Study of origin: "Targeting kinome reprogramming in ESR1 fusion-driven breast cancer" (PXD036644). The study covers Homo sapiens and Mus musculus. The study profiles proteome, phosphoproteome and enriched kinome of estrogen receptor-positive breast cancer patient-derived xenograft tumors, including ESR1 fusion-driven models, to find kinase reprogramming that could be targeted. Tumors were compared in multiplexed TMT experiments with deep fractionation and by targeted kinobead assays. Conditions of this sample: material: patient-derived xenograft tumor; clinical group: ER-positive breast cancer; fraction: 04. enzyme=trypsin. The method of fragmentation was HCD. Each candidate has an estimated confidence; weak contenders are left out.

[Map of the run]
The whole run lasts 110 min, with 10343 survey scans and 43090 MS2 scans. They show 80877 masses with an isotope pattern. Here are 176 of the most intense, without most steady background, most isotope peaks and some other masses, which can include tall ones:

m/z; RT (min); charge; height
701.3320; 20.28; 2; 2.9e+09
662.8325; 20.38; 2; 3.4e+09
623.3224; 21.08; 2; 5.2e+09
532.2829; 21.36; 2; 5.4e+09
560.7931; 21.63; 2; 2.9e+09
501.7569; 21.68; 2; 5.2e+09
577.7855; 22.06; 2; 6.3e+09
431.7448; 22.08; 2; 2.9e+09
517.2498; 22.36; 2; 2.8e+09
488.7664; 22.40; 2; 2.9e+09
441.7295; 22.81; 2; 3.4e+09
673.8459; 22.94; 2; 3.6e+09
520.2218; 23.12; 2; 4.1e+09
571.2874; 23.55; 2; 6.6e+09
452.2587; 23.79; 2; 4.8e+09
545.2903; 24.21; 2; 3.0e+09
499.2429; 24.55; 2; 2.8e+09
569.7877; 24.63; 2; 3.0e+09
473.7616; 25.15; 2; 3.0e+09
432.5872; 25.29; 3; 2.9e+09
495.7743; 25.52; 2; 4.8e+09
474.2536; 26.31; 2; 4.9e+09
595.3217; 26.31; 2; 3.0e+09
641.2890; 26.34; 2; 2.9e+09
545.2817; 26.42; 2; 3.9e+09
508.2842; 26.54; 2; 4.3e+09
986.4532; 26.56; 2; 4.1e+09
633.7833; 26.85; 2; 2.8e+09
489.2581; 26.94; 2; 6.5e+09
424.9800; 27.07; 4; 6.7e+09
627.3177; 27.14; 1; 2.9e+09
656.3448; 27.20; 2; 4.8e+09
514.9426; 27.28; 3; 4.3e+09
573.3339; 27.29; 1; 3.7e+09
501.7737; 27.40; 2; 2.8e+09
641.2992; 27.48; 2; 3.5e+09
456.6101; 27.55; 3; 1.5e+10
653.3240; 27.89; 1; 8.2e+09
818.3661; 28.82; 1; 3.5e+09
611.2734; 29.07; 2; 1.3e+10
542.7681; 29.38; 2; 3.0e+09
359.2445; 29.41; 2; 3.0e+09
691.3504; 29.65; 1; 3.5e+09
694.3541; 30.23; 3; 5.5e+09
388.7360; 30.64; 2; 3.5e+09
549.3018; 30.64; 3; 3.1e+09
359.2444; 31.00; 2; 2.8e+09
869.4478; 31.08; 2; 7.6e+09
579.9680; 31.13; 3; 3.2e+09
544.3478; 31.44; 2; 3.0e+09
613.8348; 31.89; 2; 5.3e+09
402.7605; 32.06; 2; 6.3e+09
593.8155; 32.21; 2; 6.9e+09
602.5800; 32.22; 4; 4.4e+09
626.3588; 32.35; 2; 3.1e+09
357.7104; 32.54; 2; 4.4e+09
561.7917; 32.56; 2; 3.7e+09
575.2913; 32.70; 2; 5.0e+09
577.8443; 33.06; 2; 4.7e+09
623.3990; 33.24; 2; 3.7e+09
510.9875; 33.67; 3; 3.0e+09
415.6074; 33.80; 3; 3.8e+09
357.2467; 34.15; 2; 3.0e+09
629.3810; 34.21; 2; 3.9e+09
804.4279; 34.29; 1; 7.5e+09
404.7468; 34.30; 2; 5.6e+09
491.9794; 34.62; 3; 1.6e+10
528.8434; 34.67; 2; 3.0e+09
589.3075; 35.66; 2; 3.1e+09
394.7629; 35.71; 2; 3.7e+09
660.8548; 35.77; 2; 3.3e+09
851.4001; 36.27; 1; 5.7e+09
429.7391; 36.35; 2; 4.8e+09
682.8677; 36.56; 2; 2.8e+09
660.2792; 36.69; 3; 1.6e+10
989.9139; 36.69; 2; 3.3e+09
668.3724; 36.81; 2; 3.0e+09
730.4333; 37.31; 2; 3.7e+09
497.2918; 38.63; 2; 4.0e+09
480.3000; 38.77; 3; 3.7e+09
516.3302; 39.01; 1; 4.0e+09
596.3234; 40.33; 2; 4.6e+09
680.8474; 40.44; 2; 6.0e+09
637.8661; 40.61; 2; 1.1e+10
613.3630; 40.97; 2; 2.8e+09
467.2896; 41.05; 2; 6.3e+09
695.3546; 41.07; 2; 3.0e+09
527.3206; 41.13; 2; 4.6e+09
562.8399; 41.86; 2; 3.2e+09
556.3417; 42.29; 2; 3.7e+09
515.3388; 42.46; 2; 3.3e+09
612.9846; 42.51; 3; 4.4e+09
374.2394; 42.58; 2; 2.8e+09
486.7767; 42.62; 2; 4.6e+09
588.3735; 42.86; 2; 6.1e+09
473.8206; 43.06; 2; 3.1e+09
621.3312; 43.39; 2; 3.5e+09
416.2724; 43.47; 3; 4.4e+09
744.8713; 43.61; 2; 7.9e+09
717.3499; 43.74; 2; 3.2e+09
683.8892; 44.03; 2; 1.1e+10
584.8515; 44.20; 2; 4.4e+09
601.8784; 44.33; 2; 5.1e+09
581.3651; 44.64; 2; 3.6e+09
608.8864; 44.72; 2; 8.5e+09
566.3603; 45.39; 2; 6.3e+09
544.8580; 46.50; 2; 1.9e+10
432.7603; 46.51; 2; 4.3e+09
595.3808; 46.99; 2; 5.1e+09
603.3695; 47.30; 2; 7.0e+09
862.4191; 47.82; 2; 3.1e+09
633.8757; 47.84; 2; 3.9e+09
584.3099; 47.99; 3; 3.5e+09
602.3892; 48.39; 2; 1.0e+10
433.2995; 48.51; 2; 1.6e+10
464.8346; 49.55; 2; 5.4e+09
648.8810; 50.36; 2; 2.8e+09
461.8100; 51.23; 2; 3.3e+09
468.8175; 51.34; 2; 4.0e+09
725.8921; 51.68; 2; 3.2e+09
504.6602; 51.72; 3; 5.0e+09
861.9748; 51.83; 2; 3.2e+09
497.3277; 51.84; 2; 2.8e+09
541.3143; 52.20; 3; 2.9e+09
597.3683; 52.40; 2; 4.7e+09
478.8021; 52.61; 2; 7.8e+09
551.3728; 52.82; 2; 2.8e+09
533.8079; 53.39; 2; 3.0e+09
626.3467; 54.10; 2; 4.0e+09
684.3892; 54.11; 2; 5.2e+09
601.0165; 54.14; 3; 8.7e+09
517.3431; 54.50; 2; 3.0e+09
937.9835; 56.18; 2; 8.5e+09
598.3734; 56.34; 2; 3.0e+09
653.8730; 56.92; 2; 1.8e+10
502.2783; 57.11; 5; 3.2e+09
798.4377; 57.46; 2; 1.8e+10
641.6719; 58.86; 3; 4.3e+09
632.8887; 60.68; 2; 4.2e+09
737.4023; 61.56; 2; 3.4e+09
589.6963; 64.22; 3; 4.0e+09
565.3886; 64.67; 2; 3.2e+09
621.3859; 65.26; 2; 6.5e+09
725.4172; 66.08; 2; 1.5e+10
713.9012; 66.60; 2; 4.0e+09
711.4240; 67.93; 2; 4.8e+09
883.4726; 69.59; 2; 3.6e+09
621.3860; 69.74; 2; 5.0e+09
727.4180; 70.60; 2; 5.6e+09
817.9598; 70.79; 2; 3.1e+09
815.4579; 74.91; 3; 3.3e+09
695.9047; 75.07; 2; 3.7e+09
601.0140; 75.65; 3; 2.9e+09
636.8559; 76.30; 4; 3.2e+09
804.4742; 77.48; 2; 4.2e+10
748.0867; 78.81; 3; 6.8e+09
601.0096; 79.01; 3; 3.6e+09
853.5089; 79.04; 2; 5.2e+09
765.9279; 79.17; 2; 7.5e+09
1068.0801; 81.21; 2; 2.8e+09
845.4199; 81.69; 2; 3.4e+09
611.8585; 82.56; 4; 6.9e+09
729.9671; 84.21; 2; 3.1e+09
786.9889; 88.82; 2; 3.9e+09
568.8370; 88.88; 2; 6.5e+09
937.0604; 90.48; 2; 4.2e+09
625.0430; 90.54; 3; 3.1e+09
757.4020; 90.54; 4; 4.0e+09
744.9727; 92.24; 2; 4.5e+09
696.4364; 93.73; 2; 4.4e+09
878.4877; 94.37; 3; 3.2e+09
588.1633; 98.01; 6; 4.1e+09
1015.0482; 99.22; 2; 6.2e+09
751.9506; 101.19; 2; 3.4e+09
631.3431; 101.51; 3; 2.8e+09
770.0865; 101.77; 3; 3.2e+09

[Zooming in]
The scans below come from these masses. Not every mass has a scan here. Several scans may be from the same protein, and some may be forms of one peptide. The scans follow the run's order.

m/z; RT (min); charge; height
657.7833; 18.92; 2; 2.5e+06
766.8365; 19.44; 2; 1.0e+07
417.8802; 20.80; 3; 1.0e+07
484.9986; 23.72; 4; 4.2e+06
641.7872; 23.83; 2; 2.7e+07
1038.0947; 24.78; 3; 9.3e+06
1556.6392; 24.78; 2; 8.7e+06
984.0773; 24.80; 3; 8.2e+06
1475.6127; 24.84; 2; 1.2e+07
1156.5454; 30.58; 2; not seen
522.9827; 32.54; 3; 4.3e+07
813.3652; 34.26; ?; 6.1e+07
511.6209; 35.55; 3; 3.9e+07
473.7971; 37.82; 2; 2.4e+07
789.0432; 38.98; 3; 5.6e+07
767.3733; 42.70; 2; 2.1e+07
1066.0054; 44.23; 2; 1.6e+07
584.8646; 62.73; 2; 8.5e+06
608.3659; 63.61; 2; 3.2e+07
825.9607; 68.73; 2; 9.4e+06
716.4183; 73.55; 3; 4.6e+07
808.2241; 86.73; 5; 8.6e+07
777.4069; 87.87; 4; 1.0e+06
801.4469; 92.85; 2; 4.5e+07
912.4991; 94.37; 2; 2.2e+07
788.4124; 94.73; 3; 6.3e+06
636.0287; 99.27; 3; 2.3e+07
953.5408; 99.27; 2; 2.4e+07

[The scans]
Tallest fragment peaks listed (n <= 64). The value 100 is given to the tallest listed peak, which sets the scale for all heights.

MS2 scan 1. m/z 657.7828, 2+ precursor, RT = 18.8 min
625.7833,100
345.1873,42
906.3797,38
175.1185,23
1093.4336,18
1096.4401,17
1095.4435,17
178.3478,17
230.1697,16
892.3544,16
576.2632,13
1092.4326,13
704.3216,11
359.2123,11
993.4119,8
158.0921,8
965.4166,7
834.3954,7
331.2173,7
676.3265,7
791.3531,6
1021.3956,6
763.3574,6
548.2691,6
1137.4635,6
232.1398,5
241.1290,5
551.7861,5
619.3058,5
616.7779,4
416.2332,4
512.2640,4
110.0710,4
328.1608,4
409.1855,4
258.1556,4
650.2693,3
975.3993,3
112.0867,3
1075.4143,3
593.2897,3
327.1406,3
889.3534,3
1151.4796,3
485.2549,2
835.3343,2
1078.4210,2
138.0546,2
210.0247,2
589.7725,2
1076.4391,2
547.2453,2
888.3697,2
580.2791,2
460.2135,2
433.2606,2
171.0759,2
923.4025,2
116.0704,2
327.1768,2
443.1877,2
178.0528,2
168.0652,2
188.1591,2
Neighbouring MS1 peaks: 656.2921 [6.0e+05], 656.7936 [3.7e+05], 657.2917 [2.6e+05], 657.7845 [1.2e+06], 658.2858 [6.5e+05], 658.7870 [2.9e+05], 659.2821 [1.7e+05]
Interpreted peaks: 175.1185 = y1 +R; 409.1855 = y3 +SM(+15.99); 359.2123 = b1 +(+229.16)-E; 416.2332 = b2 +G; 576.2632 = b3 +C(+57.02); 704.3216 = b4 +Q; 791.3531 = b5 +S; 906.3797 = b6 +D; 993.4119 = b7 +S; 158.0921 = y1-NH3; 258.1556 = y2-CH4SO; 345.1873 = y3-CH4SO; 460.2135 = y4-CH4SO; 547.2453 = y5-CH4SO; 835.3343 = y7-CH4SO; 892.3544 = y8-CH4SO; 888.3697 = b6-H2O; 889.3534 = b6-NH3; 975.3993 = b7-H2O; 331.2173 = a1; 548.2691 = a3; 676.3265 = a4; 763.3574 = a5; 965.4166 = a7; 625.7833 = prec-CH4SO++; 112.0867 = R-NH3 immonium; 230.1697 = whole tag
Best hit: (+229.16)-EGC(+57.02)QSDSM(+15.99)R [near certain, 99%]

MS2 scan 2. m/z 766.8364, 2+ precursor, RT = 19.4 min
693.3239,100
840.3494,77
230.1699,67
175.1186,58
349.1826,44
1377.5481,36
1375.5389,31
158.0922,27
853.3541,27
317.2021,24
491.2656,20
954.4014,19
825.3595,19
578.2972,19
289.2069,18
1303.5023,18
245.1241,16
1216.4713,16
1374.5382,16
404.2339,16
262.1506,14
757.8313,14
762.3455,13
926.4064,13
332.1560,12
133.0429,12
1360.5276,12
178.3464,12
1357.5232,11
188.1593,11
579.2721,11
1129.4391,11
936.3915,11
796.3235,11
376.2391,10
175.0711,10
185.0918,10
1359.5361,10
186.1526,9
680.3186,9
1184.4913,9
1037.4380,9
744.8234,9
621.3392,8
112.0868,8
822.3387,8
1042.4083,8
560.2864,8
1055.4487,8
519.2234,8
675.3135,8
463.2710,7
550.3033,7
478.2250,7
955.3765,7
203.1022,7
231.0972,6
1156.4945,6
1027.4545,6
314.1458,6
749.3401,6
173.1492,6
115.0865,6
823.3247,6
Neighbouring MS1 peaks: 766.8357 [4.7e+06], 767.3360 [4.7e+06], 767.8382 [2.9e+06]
Interpreted peaks: 175.1186 = y1 +R; 262.1506 = y2 +S; 349.1826 = y3 +S; 478.2250 = y4 +E; 579.2721 = y5 +T; 680.3186 = y6 +T; 840.3494 = y7 +C(+57.02); 955.3765 = y8 +D; 1042.4083 = y9 +S; 1129.4391 = y10 +S; 1216.4713 = y11 +S; 317.2021 = b1 +(+229.16)-S; 404.2339 = b2 +S; 491.2656 = b3 +S; 578.2972 = b4 +S; 693.3239 = b5 +D; 853.3541 = b6 +C(+57.02); 954.4014 = b7 +T; 1055.4487 = b8 +T; 1184.4913 = b9 +E; 158.0922 = y1-NH3; 245.1241 = y2-NH3; 332.1560 = y3-NH3; 822.3387 = y7-H2O; 823.3247 = y7-NH3; 560.2864 = b4-H2O; 675.3135 = b5-H2O; 936.3915 = b7-H2O; 1037.4380 = b8-H2O; 289.2069 = a1; 376.2391 = a2; 463.2710 = a3; 550.3033 = a4; 825.3595 = a6; 926.4064 = a7; 1027.4545 = a8; 1156.4945 = a9; 757.8313 = prec-H2O++; 175.0711 = internal SS; 185.0918 = internal TT-H2O; 203.1022 = internal TT; 231.0972 = internal TE; 112.0868 = R-NH3 immonium; 133.0429 = C(cam) immonium; 230.1699 = whole tag
Best hit: (+229.16)-SSSSDC(+57.02)TTESSR [near certain, 99%]

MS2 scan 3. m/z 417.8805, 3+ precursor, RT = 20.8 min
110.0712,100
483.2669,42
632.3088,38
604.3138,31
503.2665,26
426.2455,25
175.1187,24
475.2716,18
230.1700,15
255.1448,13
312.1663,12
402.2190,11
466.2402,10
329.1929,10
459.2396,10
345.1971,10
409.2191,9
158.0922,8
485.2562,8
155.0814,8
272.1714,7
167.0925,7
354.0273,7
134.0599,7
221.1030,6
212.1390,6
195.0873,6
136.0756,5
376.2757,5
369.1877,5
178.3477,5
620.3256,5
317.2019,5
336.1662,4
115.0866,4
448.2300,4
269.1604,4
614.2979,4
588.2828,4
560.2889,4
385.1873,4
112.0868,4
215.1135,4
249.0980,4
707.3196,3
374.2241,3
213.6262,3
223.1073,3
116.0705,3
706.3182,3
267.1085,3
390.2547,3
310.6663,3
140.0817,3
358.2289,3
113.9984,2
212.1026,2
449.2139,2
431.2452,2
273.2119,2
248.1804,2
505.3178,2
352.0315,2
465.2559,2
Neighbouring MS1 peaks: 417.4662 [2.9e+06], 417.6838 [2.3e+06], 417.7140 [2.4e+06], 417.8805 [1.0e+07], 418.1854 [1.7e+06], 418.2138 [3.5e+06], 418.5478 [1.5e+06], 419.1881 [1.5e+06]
Interpreted peaks: 175.1187 = y1 +R; 272.1714 = y2 +P; 329.1929 = y3 +G; 426.2455 = y4 +P; 213.6262 = y4++; 483.2669 = y5 +G; 620.3256 = y6 +H; 310.6663 = y6++; 345.1971 = b1 +(+229.16)-D; 402.2190 = b2 +G; 503.2665 = b3 +T; 632.3088 = b4 +E; 385.1873 = b5++ +H; 158.0922 = y1-NH3; 255.1448 = y2-NH3; 312.1663 = y3-NH3; 409.2191 = y4-NH3; 466.2402 = y5-NH3; 485.2562 = b3-H2O; 614.2979 = b4-H2O; 317.2019 = a1; 374.2241 = a2; 475.2716 = a3; 604.3138 = a4; 155.0814 = internal GP; 167.0925 = internal HG-CO; 195.0873 = internal HG; 212.1026 = internal GPG; 249.0980 = internal EH-H2O; 267.1085 = internal EH; 110.0712 = H immonium; 112.0868 = R-NH3 immonium; 230.1700 = whole tag
Best hit: (+229.16)-DGTEHGPGPR [near certain, 99%]

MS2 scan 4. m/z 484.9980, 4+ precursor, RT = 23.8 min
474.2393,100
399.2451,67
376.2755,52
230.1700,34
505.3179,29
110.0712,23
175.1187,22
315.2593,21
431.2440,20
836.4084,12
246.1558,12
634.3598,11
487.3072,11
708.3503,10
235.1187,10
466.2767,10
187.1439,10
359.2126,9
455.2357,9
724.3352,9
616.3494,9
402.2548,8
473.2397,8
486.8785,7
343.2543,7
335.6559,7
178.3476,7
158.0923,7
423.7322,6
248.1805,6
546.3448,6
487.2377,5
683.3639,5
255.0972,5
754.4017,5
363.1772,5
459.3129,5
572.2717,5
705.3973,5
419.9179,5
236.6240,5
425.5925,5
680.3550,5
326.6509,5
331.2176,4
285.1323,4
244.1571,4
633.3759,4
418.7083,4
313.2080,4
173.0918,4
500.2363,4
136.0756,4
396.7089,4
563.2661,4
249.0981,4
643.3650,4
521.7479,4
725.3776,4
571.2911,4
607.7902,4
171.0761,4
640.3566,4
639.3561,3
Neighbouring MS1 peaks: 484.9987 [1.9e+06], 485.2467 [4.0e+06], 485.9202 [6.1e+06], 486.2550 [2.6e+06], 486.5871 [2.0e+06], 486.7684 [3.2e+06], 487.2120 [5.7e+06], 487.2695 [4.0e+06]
Interpreted peaks: 376.2755 = y1 +K(+229.16); 505.3179 = y2 +E; 634.3598 = y3 +E; 705.3973 = y4 +A; 359.2126 = b1 +(+229.16)-E; 474.2393 = b2 +D; 571.2911 = b3 +P; 708.3503 = b4 +H; 836.4084 = b5 +Q; 418.7083 = b5++; 487.2377 = b6++ +H; 487.3072 = y2-H2O; 244.1571 = y2-H2O++; 616.3494 = y3-H2O; 521.7479 = b7-H2O++; 572.2717 = b8-H2O++; 607.7902 = b9-H2O++; 331.2176 = a1; 680.3550 = a4; 173.0918 = internal TA; 235.1187 = internal PH; 363.1772 = internal PHQ; 500.2363 = internal PHQH; 110.0712 = H immonium; 230.1700 = whole tag
Best hit: (+229.16)-EDPHQHSTAAEEK(+229.16) [near certain, 99%]

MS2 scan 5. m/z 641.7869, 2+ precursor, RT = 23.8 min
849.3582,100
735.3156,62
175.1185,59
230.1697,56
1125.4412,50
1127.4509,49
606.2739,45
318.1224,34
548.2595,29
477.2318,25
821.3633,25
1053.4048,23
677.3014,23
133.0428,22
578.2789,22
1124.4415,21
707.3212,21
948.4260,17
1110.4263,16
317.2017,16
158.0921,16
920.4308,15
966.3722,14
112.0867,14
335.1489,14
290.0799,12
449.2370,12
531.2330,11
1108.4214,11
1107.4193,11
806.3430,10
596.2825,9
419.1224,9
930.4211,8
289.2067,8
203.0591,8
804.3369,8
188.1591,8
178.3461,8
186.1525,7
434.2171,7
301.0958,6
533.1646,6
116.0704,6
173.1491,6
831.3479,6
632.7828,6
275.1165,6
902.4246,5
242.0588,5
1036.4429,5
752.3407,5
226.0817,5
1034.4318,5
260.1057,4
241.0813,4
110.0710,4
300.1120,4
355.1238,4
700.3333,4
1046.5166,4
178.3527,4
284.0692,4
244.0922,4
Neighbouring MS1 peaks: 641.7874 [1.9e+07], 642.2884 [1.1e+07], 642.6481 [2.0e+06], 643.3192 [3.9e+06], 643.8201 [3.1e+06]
Interpreted peaks: 175.1185 = y1 +R; 335.1489 = y2 +C(+57.02); 434.2171 = y3 +V; 548.2595 = y4 +N; 677.3014 = y5 +E; 806.3430 = y6 +E; 966.3722 = y7 +C(+57.02); 317.2017 = b1 +(+229.16)-S; 477.2318 = b2 +C(+57.02); 606.2739 = b3 +E; 735.3156 = b4 +E; 849.3582 = b5 +N; 948.4260 = b6 +V; 158.0921 = y1-NH3; 318.1224 = y2-NH3; 531.2330 = y4-NH3; 831.3479 = b5-H2O; 930.4211 = b6-H2O; 289.2067 = a1; 449.2370 = a2; 578.2789 = a3; 707.3212 = a4; 821.3633 = a5; 920.4308 = a6; 632.7828 = prec-H2O++; 226.0817 = internal EN-H2O; 244.0922 = internal EN; 260.1057 = internal VC(+57.02); 290.0799 = internal C(+57.02)E; 419.1224 = internal C(+57.02)EE; 533.1646 = internal C(+57.02)EEN; 112.0867 = R-NH3 immonium; 133.0428 = C(cam) immonium; 230.1697 = whole tag
Best hit: (+229.16)-SC(+57.02)EENVC(+57.02)R [near certain, 99%]

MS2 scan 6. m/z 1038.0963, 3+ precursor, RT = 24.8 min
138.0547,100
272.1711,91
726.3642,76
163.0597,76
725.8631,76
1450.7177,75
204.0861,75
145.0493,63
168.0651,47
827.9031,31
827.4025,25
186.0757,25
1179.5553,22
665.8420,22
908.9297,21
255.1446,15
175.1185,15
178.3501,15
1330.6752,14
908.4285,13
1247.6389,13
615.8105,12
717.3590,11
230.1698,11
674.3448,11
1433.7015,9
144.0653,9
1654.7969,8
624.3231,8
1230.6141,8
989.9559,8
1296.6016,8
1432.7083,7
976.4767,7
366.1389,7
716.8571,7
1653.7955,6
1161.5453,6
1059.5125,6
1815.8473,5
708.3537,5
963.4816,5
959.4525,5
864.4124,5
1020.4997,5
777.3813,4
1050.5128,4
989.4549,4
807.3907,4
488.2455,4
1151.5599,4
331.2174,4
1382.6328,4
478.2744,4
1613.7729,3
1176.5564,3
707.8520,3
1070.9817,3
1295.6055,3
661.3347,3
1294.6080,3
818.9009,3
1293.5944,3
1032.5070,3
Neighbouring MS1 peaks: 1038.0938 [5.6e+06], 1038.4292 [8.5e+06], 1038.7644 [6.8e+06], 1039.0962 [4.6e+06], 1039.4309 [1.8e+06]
Interpreted peaks: 175.1185 = y1 +R; 272.1711 = y2 +P; 488.2455 = y4 +SE; 674.3448 = y6 +SV; 331.2174 = b1 +(+229.16)-T; 661.3347 = b4 +NES; 976.4767 = b7 +VSE; 255.1446 = y2-NH3; 959.4525 = b7-NH3; 138.0547 = oxonium HexNAc fragment; 144.0653 = oxonium HexNAc fragment; 168.0651 = oxonium HexNAc-2H2O; 186.0757 = oxonium HexNAc-H2O; 204.0861 = oxonium HexNAc; 366.1389 = oxonium HexHexNAc; 624.3231 = Y0++; 725.8631 = Y1++; 827.4025 = Y2++; 908.4285 = Y3++; 989.4549 = Y4++; 1247.6389 = Y0; 1450.7177 = Y1; 1653.7955 = Y2; 1815.8473 = Y3; 230.1698 = whole tag; 726.3642 = Y1++ M+1; 827.9031 = Y2++ M+1; 908.9297 = Y3++ M+1; 989.9559 = Y4++ M+1; 1654.7969 = Y2 M+1
Best hit: (+229.16)-TN(+1864.63)ESVSEPR [very likely, 90%]

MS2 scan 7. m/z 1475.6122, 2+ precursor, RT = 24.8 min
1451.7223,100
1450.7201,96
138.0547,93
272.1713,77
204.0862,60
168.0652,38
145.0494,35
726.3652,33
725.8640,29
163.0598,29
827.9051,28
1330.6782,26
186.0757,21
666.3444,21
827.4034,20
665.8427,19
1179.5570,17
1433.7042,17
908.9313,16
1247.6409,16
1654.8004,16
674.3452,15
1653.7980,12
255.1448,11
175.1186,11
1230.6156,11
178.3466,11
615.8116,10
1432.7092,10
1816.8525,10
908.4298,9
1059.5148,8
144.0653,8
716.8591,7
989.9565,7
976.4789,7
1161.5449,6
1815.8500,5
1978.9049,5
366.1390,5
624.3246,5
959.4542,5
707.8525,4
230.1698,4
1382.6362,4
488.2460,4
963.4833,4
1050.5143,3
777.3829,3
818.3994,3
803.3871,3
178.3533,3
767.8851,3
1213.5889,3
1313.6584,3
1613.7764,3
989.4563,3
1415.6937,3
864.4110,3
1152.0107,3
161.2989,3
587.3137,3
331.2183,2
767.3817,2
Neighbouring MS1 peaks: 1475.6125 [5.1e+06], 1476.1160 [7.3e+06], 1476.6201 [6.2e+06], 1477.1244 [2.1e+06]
Interpreted peaks: 175.1186 = y1 +R; 272.1713 = y2 +P; 488.2460 = y4 +SE; 587.3137 = y5 +V; 674.3452 = y6 +S; 803.3871 = y7 +E; 331.2183 = b1 +(+229.16)-T; 976.4789 = b7; 255.1448 = y2-NH3; 959.4542 = b7-NH3; 138.0547 = oxonium HexNAc fragment; 144.0653 = oxonium HexNAc fragment; 168.0652 = oxonium HexNAc-2H2O; 186.0757 = oxonium HexNAc-H2O; 204.0862 = oxonium HexNAc; 366.1390 = oxonium HexHexNAc; 624.3246 = Y0++; 725.8640 = Y1++; 827.4034 = Y2++; 908.4298 = Y3++; 989.4563 = Y4++; 1247.6409 = Y0; 1450.7201 = Y1; 1653.7980 = Y2; 1815.8500 = Y3; 230.1698 = whole tag; 726.3652 = Y1++ M+1; 827.9051 = Y2++ M+1; 908.9313 = Y3++ M+1; 1451.7223 = Y1 M+1; 1654.8004 = Y2 M+1; 1816.8525 = Y3 M+1
Best hit: (+229.16)-TN(+1702.58)ESVSEPR [very likely, 90%]

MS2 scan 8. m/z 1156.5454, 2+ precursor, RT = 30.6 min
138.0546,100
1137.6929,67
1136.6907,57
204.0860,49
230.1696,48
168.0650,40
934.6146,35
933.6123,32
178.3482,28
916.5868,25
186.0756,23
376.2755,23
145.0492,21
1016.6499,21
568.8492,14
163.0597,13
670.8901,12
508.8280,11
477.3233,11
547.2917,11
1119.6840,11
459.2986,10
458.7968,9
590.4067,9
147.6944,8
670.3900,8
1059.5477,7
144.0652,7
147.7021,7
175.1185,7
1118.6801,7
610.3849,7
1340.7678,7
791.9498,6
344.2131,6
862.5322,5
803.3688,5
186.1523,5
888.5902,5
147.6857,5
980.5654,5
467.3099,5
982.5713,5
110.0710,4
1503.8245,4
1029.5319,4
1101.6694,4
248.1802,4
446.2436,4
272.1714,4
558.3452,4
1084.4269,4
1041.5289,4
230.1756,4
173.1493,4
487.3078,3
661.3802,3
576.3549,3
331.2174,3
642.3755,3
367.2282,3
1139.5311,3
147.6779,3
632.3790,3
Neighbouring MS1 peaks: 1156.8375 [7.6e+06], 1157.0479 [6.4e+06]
Interpreted peaks: none
Best hit: not identified

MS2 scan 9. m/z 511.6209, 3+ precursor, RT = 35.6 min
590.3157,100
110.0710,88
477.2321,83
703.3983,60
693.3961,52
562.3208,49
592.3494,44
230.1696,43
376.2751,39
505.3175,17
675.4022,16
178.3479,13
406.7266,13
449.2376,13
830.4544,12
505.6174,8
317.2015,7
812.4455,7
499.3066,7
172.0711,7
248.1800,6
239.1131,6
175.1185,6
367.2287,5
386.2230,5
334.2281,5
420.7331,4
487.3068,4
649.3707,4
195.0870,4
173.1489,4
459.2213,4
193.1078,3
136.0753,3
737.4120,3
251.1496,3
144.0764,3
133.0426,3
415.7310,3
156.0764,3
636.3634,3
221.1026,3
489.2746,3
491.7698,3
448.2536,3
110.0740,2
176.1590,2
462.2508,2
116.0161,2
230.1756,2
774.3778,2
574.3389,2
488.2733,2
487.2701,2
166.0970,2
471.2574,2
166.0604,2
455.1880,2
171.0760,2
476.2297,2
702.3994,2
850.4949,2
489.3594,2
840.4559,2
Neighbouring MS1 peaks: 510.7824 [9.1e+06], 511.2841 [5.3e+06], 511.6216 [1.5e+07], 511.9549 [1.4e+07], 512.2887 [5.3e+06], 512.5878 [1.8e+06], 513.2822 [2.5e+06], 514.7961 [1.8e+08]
Interpreted peaks: 376.2751 = y1 +K(+229.16); 505.3175 = y2 +E; 592.3494 = y3 +S; 693.3961 = y4 +T; 830.4544 = y5 +H; 415.7310 = y5++; 317.2015 = b1 +(+229.16)-S; 477.2321 = b2 +C(+57.02); 590.3157 = b3 +L; 703.3983 = b4 +I; 840.4559 = b5 +H; 420.7331 = b5++; 471.2574 = b6++ +T; 487.3068 = y2-H2O; 574.3389 = y3-H2O; 812.4455 = y5-H2O; 406.7266 = y5-H2O++; 459.2213 = b2-H2O; 462.2508 = b6-H2O++; 449.2376 = a2; 562.3208 = a3; 675.4022 = a4; 505.6174 = prec-H2O+++; 221.1026 = internal HT-H2O; 239.1131 = internal HT; 251.1496 = internal IH; 455.1880 = internal HTSE; 110.0710 = H immonium; 133.0426 = C(cam) immonium; 230.1696 = whole tag
Best hit: (+229.16)-SC(+57.02)LIHTSEK(+229.16) [near certain, 99%]

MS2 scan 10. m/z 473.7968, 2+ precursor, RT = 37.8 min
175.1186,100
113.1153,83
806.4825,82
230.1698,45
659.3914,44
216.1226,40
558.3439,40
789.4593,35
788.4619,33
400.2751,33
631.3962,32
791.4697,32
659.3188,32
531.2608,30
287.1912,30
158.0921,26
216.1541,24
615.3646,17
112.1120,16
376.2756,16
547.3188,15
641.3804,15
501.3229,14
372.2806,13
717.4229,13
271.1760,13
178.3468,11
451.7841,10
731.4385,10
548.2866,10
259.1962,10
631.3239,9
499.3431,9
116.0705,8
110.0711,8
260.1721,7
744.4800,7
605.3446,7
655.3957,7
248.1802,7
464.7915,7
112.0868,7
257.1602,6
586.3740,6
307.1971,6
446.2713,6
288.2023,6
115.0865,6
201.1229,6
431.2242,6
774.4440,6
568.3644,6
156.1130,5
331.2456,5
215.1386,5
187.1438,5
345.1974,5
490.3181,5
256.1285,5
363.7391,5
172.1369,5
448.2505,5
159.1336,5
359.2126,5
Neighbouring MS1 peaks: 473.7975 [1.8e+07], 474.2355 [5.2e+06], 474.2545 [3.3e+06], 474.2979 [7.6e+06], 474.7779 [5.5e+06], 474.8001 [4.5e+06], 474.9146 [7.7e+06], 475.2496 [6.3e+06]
Interpreted peaks: 175.1186 = y1 +R; 288.2023 = y2 +L; 446.2713 = y4 +GT; 547.3188 = y5 +T; 287.1912 = b1 +(+229.16)-G; 400.2751 = b2 +L; 501.3229 = b3 +T; 558.3439 = b4 +G; 659.3914 = b5 +T; 158.0921 = y1-NH3; 271.1760 = y2-NH3; 641.3804 = b5-H2O; 259.1962 = a1; 372.2806 = a2; 631.3962 = a5; 464.7915 = prec-H2O++; 112.0868 = R-NH3 immonium; 230.1698 = whole tag
Best hit: (+229.16)-GLTGTLR [likely, 75%]

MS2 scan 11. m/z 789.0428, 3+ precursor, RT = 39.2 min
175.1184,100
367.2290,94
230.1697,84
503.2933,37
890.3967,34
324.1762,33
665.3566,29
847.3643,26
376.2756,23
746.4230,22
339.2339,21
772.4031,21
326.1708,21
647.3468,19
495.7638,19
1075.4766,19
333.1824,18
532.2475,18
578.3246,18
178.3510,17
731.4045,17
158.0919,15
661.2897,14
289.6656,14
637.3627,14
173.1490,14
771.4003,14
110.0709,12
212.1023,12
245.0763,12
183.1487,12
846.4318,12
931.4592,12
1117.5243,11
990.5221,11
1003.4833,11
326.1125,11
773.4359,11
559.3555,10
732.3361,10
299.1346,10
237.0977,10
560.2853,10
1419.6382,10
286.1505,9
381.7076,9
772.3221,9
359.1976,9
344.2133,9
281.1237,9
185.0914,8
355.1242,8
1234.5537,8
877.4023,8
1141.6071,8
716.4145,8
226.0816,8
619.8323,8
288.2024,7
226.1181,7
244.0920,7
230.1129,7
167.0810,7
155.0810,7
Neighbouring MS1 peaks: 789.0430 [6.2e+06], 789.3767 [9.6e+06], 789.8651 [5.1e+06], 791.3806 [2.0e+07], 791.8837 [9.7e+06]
Interpreted peaks: 175.1184 = y1 +R; 532.2475 = y4 +NQD; 661.2897 = y5 +E; 890.3967 = y7 +TQ; 1003.4833 = y8 +L; 1117.5243 = y9 +N; 367.2290 = b1 +(+229.16)-H; 578.3246 = b3 +PN; 289.6656 = b3++; 665.3566 = b4 +S; 333.1824 = b4++; 381.7076 = b5++ +P; 990.5221 = b7 +LD; 495.7638 = b7++; 560.2853 = b8++ +E; 158.0919 = y1-NH3; 772.3221 = y6-NH3; 647.3468 = b4-H2O; 324.1762 = b4-H2O++; 339.2339 = a1; 637.3627 = a4; 167.0810 = internal SP-H2O; 185.0914 = internal SP; 212.1023 = internal PN; 226.0816 = internal EN-H2O; 230.1129 = internal TQ; 244.0920 = internal EN; 245.0763 = internal DE; 281.1237 = internal PNS-H2O; 299.1346 = internal PNS; 326.1708 = internal PLD; 110.0709 = H immonium; 230.1697 = whole tag
Best hit: (+229.16)-HPNSPLDEENLTQENQDR [near certain, 99%]

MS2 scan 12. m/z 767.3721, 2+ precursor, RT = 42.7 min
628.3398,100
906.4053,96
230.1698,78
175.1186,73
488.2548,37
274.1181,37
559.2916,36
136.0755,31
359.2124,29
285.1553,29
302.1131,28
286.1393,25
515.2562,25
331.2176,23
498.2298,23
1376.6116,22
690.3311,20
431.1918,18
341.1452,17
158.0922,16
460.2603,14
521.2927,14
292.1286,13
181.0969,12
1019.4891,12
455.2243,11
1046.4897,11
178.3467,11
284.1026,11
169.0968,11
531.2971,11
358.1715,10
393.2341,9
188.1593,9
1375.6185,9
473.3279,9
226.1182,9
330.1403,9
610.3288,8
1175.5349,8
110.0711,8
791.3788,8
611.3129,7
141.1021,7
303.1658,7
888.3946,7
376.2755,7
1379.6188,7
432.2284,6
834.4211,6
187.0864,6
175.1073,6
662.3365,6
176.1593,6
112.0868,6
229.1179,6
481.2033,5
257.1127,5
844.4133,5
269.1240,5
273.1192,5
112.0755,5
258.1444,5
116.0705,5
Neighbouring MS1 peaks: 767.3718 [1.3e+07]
Interpreted peaks: 175.1186 = y1 +R; 515.2562 = y5; 628.3398 = y6 +L; 844.4133 = y8 +TD; 1046.4897 = y10 +AM; 1175.5349 = y11 +E; 359.2124 = b1 +(+229.16)-E; 488.2548 = b2 +E; 559.2916 = b3 +A; 690.3311 = b4 +M; 791.3788 = b5 +T; 906.4053 = b6 +D; 1019.4891 = b7 +L; 158.0922 = y1-NH3; 273.1192 = y2-NH3; 330.1403 = y3-NH3; 498.2298 = y5-NH3; 610.3288 = y6-H2O; 611.3129 = y6-NH3; 888.3946 = b6-H2O; 331.2176 = a1; 460.2603 = a2; 531.2971 = a3; 662.3365 = a4; 141.1021 = internal PA-CO; 169.0968 = internal PA; 226.1182 = internal PAG; 229.1179 = internal DL; 341.1452 = internal PAGD; 112.0868 = R-NH3 immonium; 230.1698 = whole tag
Best hit: (+229.16)-EEAMTDLPAGDR [near certain, 99%]

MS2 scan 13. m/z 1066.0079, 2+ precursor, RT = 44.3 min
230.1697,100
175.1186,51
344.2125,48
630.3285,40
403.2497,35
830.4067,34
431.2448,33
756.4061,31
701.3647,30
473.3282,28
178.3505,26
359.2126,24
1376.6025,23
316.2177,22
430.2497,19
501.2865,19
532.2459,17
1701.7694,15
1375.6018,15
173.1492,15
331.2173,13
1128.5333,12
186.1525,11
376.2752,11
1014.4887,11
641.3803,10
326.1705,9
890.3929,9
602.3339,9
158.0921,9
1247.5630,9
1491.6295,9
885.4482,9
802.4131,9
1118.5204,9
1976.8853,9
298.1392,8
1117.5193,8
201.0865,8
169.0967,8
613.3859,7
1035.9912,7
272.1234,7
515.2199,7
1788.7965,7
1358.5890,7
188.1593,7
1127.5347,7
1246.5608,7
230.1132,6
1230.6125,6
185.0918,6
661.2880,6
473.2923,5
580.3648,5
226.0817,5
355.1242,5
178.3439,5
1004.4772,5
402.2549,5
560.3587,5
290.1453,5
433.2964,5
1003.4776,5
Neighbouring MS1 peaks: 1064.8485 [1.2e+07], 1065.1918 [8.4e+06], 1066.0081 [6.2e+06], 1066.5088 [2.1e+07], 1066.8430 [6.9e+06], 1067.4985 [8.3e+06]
Relative to scan 11, this peptide measures about 234.11 Da lighter. Shared peaks include that scan's y1, y4, y5, y7, y8 and y9. Moved by the same mass: scan 11's b3 to 344.2125 (b1 here), b4 to 431.2448 (b2 here), b7 to 756.4061 (b5 here).
Interpreted peaks: 175.1186 = y1 +R; 290.1453 = y2 +D; 532.2459 = y4 +NQ; 661.2880 = y5 +E; 890.3929 = y7 +TQ; 1003.4776 = y8 +L; 1117.5193 = y9 +N; 1246.5608 = y10 +E; 1375.6018 = y11 +E; 344.2125 = b1 +(+229.16)-N; 431.2448 = b2 +S; 641.3803 = b4 +PL; 756.4061 = b5 +D; 885.4482 = b6 +E; 1014.4887 = b7 +E; 1128.5333 = b8 +N; 158.0921 = y1-NH3; 515.2199 = y4-NH3; 1358.5890 = y11-NH3; 316.2177 = a1; 403.2497 = a2; 613.3859 = a4; 326.1705 = internal PLD; 230.1697 = whole tag; 1004.4772 = y8 M+1; 1118.5204 = y9 M+1; 1247.5630 = y10 M+1; 1376.6025 = y11 M+1
Best hit: (+229.16)-NSPLDEENLTQENQDR [near certain, 99%]

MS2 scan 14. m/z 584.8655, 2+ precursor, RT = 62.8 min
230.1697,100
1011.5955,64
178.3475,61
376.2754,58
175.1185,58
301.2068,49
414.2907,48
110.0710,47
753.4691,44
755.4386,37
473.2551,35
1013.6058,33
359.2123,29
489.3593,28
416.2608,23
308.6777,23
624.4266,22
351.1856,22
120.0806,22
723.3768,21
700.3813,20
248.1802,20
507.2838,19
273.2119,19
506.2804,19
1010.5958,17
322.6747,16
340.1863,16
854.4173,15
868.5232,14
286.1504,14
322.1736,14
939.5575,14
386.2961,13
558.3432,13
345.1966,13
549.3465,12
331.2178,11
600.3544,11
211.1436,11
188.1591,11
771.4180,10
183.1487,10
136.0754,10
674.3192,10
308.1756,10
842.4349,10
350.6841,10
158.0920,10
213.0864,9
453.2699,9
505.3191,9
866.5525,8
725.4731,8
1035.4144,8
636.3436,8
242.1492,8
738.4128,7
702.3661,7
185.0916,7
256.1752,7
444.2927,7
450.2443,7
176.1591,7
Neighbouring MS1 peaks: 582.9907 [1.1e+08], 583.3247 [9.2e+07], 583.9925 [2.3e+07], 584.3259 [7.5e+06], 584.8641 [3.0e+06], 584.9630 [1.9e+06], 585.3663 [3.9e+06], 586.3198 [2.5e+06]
Interpreted peaks: 175.1185 = y1 +R; 416.2608 = y3 +LQ; 755.4386 = y6 +PLE; 868.5232 = y7 +L; 301.2068 = b1 +(+229.16)-A; 414.2907 = b2 +L; 624.4266 = b4 +PL; 753.4691 = b5 +E; 866.5525 = b6 +L; 158.0920 = y1-NH3; 286.1504 = y2-NH3; 738.4128 = y6-NH3; 273.2119 = a1; 386.2961 = a2; 725.4731 = a5; 322.1736 = internal PLE-H2O; 340.1863 = internal PLE; 453.2699 = internal LPLE; 230.1697 = whole tag
Best hit: (+229.16)-ALPLELQR [near certain, 99%]

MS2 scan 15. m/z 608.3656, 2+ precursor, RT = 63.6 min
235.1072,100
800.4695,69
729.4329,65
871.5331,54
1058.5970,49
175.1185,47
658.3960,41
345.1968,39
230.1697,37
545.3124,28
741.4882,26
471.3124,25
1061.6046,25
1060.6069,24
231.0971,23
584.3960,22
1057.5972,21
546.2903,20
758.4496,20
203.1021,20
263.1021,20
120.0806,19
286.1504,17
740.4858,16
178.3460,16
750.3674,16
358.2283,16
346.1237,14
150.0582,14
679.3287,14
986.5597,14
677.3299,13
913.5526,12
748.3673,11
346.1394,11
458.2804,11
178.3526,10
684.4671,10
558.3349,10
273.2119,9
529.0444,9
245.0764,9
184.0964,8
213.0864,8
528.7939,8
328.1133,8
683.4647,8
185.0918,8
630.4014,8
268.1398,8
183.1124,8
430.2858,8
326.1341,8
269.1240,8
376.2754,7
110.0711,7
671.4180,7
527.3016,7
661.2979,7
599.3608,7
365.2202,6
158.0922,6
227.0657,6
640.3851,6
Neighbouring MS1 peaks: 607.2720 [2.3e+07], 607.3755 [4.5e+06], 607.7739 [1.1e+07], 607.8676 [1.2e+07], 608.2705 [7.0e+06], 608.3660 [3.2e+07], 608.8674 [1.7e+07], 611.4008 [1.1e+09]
Interpreted peaks: 175.1185 = y1 +R; 558.3349 = y5; 671.4180 = y6 +L; 758.4496 = y7 +S; 871.5331 = y8 +I; 345.1968 = b1 +(+229.16)-D; 458.2804 = b2 +I; 545.3124 = b3 +S; 658.3960 = b4 +L; 729.4329 = b5 +A; 800.4695 = b6 +A; 913.5526 = b7 +L; 158.0922 = y1-NH3; 286.1504 = y2-NH3; 527.3016 = b3-H2O; 640.3851 = b4-H2O; 430.2858 = a2; 630.4014 = a4; 599.3608 = prec-H2O++; 230.1697 = whole tag
Best hit: (+229.16)-DISLAALQR [near certain, 99%]

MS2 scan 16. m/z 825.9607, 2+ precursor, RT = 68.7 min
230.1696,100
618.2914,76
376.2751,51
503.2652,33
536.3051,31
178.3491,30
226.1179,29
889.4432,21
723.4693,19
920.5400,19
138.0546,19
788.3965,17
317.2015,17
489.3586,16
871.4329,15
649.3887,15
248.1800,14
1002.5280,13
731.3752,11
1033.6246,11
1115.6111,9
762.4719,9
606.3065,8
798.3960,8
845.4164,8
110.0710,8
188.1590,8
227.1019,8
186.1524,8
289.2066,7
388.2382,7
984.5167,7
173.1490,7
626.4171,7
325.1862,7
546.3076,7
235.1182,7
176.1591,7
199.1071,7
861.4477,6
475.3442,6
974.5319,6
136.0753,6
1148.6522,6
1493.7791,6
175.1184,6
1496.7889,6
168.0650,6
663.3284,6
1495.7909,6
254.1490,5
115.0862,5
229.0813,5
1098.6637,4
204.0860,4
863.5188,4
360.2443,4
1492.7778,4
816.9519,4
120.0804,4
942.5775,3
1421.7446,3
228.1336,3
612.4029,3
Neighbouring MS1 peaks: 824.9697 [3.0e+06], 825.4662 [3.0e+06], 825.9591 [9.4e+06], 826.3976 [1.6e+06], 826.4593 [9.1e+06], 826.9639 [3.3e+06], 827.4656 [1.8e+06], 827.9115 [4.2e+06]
Interpreted peaks: 376.2751 = y1 +K(+229.16); 536.3051 = y2 +C(+57.02); 649.3887 = y3 +I; 762.4719 = y4 +L; 863.5188 = y5 +T; 920.5400 = y6 +G; 1033.6246 = y7 +I; 1148.6522 = y8 +D; 317.2015 = b1 +(+229.16)-S; 388.2382 = b2 +A; 503.2652 = b3 +D; 618.2914 = b4 +D; 731.3752 = b5 +I; 788.3965 = b6 +G; 889.4432 = b7 +T; 1002.5280 = b8 +L; 1115.6111 = b9 +I; 871.4329 = b7-H2O; 984.5167 = b8-H2O; 289.2066 = a1; 360.2443 = a2; 861.4477 = a7; 974.5319 = a8; 816.9519 = prec-H2O++; 230.1696 = whole tag
Best hit: (+229.16)-SADDIGTLIC(+57.02)K(+229.16) [near certain, 99%]

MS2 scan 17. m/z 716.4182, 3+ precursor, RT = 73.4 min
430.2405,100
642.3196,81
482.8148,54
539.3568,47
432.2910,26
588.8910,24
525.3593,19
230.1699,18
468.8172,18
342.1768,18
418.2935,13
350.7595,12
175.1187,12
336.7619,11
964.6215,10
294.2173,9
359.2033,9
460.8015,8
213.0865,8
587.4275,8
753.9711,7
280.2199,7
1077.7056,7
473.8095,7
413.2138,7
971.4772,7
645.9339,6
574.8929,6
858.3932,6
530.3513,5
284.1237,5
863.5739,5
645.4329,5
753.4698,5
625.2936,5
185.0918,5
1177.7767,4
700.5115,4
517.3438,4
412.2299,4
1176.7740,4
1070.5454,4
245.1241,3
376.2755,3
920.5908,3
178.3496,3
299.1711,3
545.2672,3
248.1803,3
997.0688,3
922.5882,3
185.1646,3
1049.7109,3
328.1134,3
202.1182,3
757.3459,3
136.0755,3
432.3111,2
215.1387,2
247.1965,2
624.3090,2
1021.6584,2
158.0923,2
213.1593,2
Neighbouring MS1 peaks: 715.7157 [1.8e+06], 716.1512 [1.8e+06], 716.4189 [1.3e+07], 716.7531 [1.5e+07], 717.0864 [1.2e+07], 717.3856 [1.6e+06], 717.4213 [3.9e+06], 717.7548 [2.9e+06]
Interpreted peaks: 175.1187 = y1 +R; 359.2033 = y3 +PS; 430.2405 = y4 +A; 545.2672 = y5 +D; 642.3196 = y6 +P; 757.3459 = y7 +D; 858.3932 = y8 +T; 971.4772 = y9 +L; 1070.5454 = y10 +V; 587.4275 = b1 +(+229.16)-K(+229.16); 294.2173 = b1++; 700.5115 = b2 +L; 350.7595 = b2++; 863.5739 = b3 +Y; 432.2910 = b3++; 964.6215 = b4 +T; 482.8148 = b4++; 1077.7056 = b5 +L; 539.3568 = b5++; 1176.7740 = b6 +V; 588.8910 = b6++; 645.4329 = b7++ +L; 753.4698 = b9++ +TD; 158.0923 = y1-NH3; 245.1241 = y2-NH3; 342.1768 = y3-NH3; 412.2299 = y4-H2O; 413.2138 = y4-NH3; 624.3090 = y6-H2O; 625.2936 = y6-NH3; 473.8095 = b4-H2O++; 530.3513 = b5-H2O++; 1049.7109 = a5; 185.0918 = internal PS; 185.1646 = internal LV-CO; 213.0865 = internal DP; 213.1593 = internal LV; 215.1387 = internal TL; 284.1237 = internal PDA; 328.1134 = internal DPD; 136.0755 = Y immonium; 230.1699 = whole tag; 645.9339 = b7++ M+1; 753.9711 = b9++ M+1; 1177.7767 = b6 M+1
Best hit: (+229.16)-K(+229.16)LYTLVLTDPDAPSR [near certain, 99%]

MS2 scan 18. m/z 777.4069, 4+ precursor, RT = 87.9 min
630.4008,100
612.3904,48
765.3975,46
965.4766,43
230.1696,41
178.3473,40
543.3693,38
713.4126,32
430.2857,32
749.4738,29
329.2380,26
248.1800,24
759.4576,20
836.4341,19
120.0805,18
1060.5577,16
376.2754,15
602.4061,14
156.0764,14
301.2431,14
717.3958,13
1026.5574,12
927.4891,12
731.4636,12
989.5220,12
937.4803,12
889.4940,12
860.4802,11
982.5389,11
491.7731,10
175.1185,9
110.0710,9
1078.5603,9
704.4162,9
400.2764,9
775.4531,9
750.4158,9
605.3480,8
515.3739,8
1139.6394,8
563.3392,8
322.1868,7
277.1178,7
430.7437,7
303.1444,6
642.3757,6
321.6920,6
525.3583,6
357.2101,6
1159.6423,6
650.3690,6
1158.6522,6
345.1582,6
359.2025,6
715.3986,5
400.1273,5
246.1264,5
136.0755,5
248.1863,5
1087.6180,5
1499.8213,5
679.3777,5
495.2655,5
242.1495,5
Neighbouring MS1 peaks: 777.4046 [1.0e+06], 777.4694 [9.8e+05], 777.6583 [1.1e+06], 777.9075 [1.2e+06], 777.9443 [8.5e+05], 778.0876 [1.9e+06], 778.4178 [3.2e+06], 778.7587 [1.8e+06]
Interpreted peaks: none
Best hit: no confident match
A peptide near this m/z would explain some peaks: (+229.16)-DLFVANVQSFPPAPEDK(+229.16) (3+, m/z 778.09): 376.2754 = y1; 605.3480 = b3; 704.4162 = b4; 717.3958 = y4; 775.4531 = b5; 889.4940 = b6; 982.5389 = y7

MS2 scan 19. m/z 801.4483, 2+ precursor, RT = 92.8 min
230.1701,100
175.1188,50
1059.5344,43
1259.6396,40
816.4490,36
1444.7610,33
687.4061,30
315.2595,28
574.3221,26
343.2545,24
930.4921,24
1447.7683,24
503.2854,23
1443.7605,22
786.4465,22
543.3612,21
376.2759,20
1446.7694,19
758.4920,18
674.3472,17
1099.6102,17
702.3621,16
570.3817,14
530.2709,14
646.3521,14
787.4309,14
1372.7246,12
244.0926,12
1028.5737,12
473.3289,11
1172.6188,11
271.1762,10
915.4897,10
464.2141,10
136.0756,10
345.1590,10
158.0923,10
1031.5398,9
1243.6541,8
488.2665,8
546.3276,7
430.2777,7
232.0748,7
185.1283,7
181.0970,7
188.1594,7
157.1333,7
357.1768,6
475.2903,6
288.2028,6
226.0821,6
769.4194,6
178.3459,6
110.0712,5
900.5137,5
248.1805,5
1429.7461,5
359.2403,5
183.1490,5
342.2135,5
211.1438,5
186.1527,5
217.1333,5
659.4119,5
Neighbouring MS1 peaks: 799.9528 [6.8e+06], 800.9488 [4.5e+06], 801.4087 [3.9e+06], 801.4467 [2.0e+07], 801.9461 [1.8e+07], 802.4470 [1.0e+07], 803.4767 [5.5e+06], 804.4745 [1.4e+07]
Interpreted peaks: 175.1188 = y1 +R; 288.2028 = y2 +L; 359.2403 = y3 +A; 430.2777 = y4 +A; 543.3612 = y5 +L; 786.4465 = y7 +NE; 915.4897 = y8 +E; 1028.5737 = y9 +L; 1099.6102 = y10 +A; 1259.6396 = y11 +C(+57.02); 343.2545 = b1 +(+229.16)-I; 503.2854 = b2 +C(+57.02); 574.3221 = b3 +A; 687.4061 = b4 +L; 816.4490 = b5 +E; 930.4921 = b6 +N; 1059.5344 = b7 +E; 1172.6188 = b8 +L; 1243.6541 = b9 +A; 158.0923 = y1-NH3; 271.1762 = y2-NH3; 342.2135 = y3-NH3; 769.4194 = y7-NH3; 315.2595 = a1; 475.2903 = a2; 546.3276 = a3; 659.4119 = a4; 1031.5398 = a7; 157.1333 = internal AL-CO; 185.1283 = internal AL; 226.0821 = internal EN-H2O; 232.0748 = internal C(+57.02)A; 244.0926 = internal EN; 345.1590 = internal C(+57.02)AL; 357.1768 = internal LEN; 230.1701 = whole tag
Best hit: (+229.16)-IC(+57.02)ALENELAALR [near certain, 99%]

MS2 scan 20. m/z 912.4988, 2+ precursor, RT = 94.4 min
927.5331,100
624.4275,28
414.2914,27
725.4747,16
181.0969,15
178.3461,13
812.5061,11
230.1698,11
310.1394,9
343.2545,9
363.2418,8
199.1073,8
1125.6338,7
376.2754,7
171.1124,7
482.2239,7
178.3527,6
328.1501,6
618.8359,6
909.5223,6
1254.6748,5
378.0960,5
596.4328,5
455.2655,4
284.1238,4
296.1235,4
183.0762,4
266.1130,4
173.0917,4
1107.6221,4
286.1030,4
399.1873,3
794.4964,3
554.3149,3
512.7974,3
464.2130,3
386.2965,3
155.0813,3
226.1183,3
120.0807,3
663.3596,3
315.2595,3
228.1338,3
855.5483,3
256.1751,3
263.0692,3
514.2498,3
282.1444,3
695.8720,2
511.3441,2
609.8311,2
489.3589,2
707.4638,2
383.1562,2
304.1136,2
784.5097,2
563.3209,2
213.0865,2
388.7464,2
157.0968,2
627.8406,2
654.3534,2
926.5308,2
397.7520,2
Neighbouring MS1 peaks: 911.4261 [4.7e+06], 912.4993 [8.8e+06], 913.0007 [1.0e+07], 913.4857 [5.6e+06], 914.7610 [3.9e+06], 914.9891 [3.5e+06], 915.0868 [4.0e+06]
Interpreted peaks: none
Best hit: unidentified

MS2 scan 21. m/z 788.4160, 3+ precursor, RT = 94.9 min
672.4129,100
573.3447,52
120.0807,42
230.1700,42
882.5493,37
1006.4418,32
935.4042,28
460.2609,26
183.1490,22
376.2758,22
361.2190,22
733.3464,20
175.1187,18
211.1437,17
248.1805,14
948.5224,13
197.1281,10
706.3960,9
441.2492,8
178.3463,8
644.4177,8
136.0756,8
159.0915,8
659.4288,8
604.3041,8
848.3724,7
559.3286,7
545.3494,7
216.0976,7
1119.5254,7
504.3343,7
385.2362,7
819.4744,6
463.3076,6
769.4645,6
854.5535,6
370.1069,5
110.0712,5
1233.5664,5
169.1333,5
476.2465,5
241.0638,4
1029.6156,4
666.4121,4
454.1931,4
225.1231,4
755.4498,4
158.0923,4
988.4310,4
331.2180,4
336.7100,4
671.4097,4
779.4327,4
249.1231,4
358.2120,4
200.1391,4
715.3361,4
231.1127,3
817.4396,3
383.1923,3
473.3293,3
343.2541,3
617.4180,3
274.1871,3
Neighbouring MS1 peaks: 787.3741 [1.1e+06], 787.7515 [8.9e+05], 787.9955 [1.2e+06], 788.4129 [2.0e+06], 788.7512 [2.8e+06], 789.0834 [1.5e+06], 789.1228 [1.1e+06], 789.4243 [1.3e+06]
Interpreted peaks: 175.1187 = y1 +R; 274.1871 = y2 +V; 361.2190 = y3 +S; 476.2465 = y4 +D; 604.3041 = y5 +Q; 733.3464 = y6 +E; 848.3724 = y7 +D; 935.4042 = y8 +S; 1006.4418 = y9 +A; 1119.5254 = y10 +L; 1233.5664 = y11 +N; 331.2180 = b1 +(+229.16)-T; 460.2609 = b2 +E; 573.3447 = b3 +I; 672.4129 = b4 +V; 769.4645 = b5 +P; 882.5493 = b6 +L; 1029.6156 = b7 +F; 158.0923 = y1-NH3; 715.3361 = y6-H2O; 988.4310 = y9-H2O; 545.3494 = a3; 644.4177 = a4; 854.5535 = a6; 169.1333 = internal VP-CO; 183.1490 = internal PL-CO; 197.1281 = internal VP; 211.1437 = internal PL; 216.0976 = internal TN; 231.1127 = internal FT-H2O; 249.1231 = internal FT; 358.2120 = internal PLF; 120.0807 = F immonium; 230.1700 = whole tag
Best hit: (+229.16)-TEIVPLFTNLASDEQDSVR [near certain, 99%]

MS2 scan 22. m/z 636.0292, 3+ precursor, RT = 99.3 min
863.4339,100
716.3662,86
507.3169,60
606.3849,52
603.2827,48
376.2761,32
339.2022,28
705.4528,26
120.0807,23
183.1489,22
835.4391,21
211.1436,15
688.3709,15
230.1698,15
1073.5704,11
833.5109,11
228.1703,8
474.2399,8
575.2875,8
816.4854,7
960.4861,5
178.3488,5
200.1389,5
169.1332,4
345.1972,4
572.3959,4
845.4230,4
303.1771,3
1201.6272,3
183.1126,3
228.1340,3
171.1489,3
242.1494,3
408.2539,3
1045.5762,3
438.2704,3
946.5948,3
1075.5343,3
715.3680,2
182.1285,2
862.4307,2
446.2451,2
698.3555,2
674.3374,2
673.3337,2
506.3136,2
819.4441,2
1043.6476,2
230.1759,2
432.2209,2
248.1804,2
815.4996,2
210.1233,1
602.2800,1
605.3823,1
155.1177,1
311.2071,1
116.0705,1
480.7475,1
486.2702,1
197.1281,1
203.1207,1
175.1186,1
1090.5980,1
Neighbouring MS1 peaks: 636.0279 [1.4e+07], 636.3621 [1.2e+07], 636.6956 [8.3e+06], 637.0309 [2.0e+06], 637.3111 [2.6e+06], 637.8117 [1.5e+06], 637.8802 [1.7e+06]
Interpreted peaks: 376.2761 = y1 +K(+229.16); 507.3169 = y2 +M; 606.3849 = y3 +V; 705.4528 = y4 +V; 833.5109 = y5 +Q; 946.5948 = y6 +L; 1043.6476 = y7 +P; 345.1972 = b1 +(+229.16)-D; 474.2399 = b2 +E; 603.2827 = b3 +E; 716.3662 = b4 +L; 863.4339 = b5 +F; 960.4861 = b6 +P; 1073.5704 = b7 +L; 1201.6272 = b8 +Q; 816.4854 = y5-NH3; 698.3555 = b4-H2O; 845.4230 = b5-H2O; 446.2451 = a2; 575.2875 = a3; 688.3709 = a4; 835.4391 = a5; 1045.5762 = a7; 183.1489 = internal PL-CO; 200.1389 = internal QV-CO; 211.1436 = internal PL; 228.1340 = internal QV; 242.1494 = internal LQ; 339.2022 = internal PLQ; 438.2704 = internal PLQV; 486.2702 = internal FPLQ; 120.0807 = F immonium; 230.1698 = whole tag
Best hit: (+229.16)-DEELFPLQVVMK(+229.16) [near certain, 99%]

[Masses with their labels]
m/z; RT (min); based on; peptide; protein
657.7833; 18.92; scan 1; (+229.16)-EGC(+57.02)QSDSM(+15.99)R; BPTF
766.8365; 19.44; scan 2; (+229.16)-SSSSDC(+57.02)TTESSR; PRR14L
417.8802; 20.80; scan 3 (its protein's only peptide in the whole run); (+229.16)-DGTEHGPGPR; Mepce (rests on one peptide)
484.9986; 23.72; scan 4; (+229.16)-EDPHQHSTAAEEK(+229.16); PRR14L
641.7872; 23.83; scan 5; (+229.16)-SC(+57.02)EENVC(+57.02)R; PRR14L
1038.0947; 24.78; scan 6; (+229.16)-TN(+1864.63)ESVSEPR; SLC39A6
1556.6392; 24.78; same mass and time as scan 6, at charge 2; (+229.16)-TN(+1864.63)ESVSEPR; SLC39A6
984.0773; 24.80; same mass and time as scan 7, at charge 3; (+229.16)-TN(+1702.58)ESVSEPR; SLC39A6
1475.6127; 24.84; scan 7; (+229.16)-TN(+1702.58)ESVSEPR; SLC39A6
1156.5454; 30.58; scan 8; no label; -
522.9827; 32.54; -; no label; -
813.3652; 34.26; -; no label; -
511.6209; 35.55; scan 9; (+229.16)-SC(+57.02)LIHTSEK(+229.16); SLC39A6
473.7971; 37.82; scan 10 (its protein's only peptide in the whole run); (+229.16)-GLTGTLR (uncertain); AXL, if the peptide is right (rests on one peptide)
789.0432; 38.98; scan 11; (+229.16)-HPNSPLDEENLTQENQDR; SERPINA3
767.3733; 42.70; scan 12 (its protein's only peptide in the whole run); (+229.16)-EEAMTDLPAGDR; CRADD (rests on one peptide)
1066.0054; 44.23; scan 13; (+229.16)-NSPLDEENLTQENQDR; SERPINA3
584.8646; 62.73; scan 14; (+229.16)-ALPLELQR; PRR14L
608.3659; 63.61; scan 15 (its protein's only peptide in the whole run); (+229.16)-DISLAALQR; DCP1B (rests on one peptide)
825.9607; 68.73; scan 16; (+229.16)-SADDIGTLIC(+57.02)K(+229.16); BPTF
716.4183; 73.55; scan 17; (+229.16)-K(+229.16)LYTLVLTDPDAPSR; PEBP1
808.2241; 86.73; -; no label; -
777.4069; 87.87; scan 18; no label; -
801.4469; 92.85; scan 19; (+229.16)-IC(+57.02)ALENELAALR; MTFR1
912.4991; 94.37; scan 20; no label; -
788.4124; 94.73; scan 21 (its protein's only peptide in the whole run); (+229.16)-TEIVPLFTNLASDEQDSVR; Ppp2r1b (rests on one peptide)
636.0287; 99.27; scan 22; (+229.16)-DEELFPLQVVMK(+229.16); WASHC4
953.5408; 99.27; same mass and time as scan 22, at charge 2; (+229.16)-DEELFPLQVVMK(+229.16); WASHC4

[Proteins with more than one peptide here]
- Scans 1 and 16: 2 peptides of Nucleosome-remodeling factor subunit BPTF (BPTF, Q12830, Homo sapiens). These scans cover residues 1239-1247 and 1348-1358 of its 3046 residues.
- Scans 2, 4, 5 and 14: 4 peptides of Protein PRR14L (PRR14L, Q5THK1, Homo sapiens). These scans cover residues 62-69, 141-153, 1131-1138 and 1725-1736 of its 2151 residues.
- Scans 6, 7 and 9: 2 peptides of Zinc transporter ZIP6 (SLC39A6, Q13433, Homo sapiens). These scans cover residues 240-248 and 302-310 of its 755 residues.
- Scans 11 and 13: 2 peptides of Alpha-1-antichymotrypsin (SERPINA3, P01011, Homo sapiens). These scans cover residues 24-41 of its 423 residues.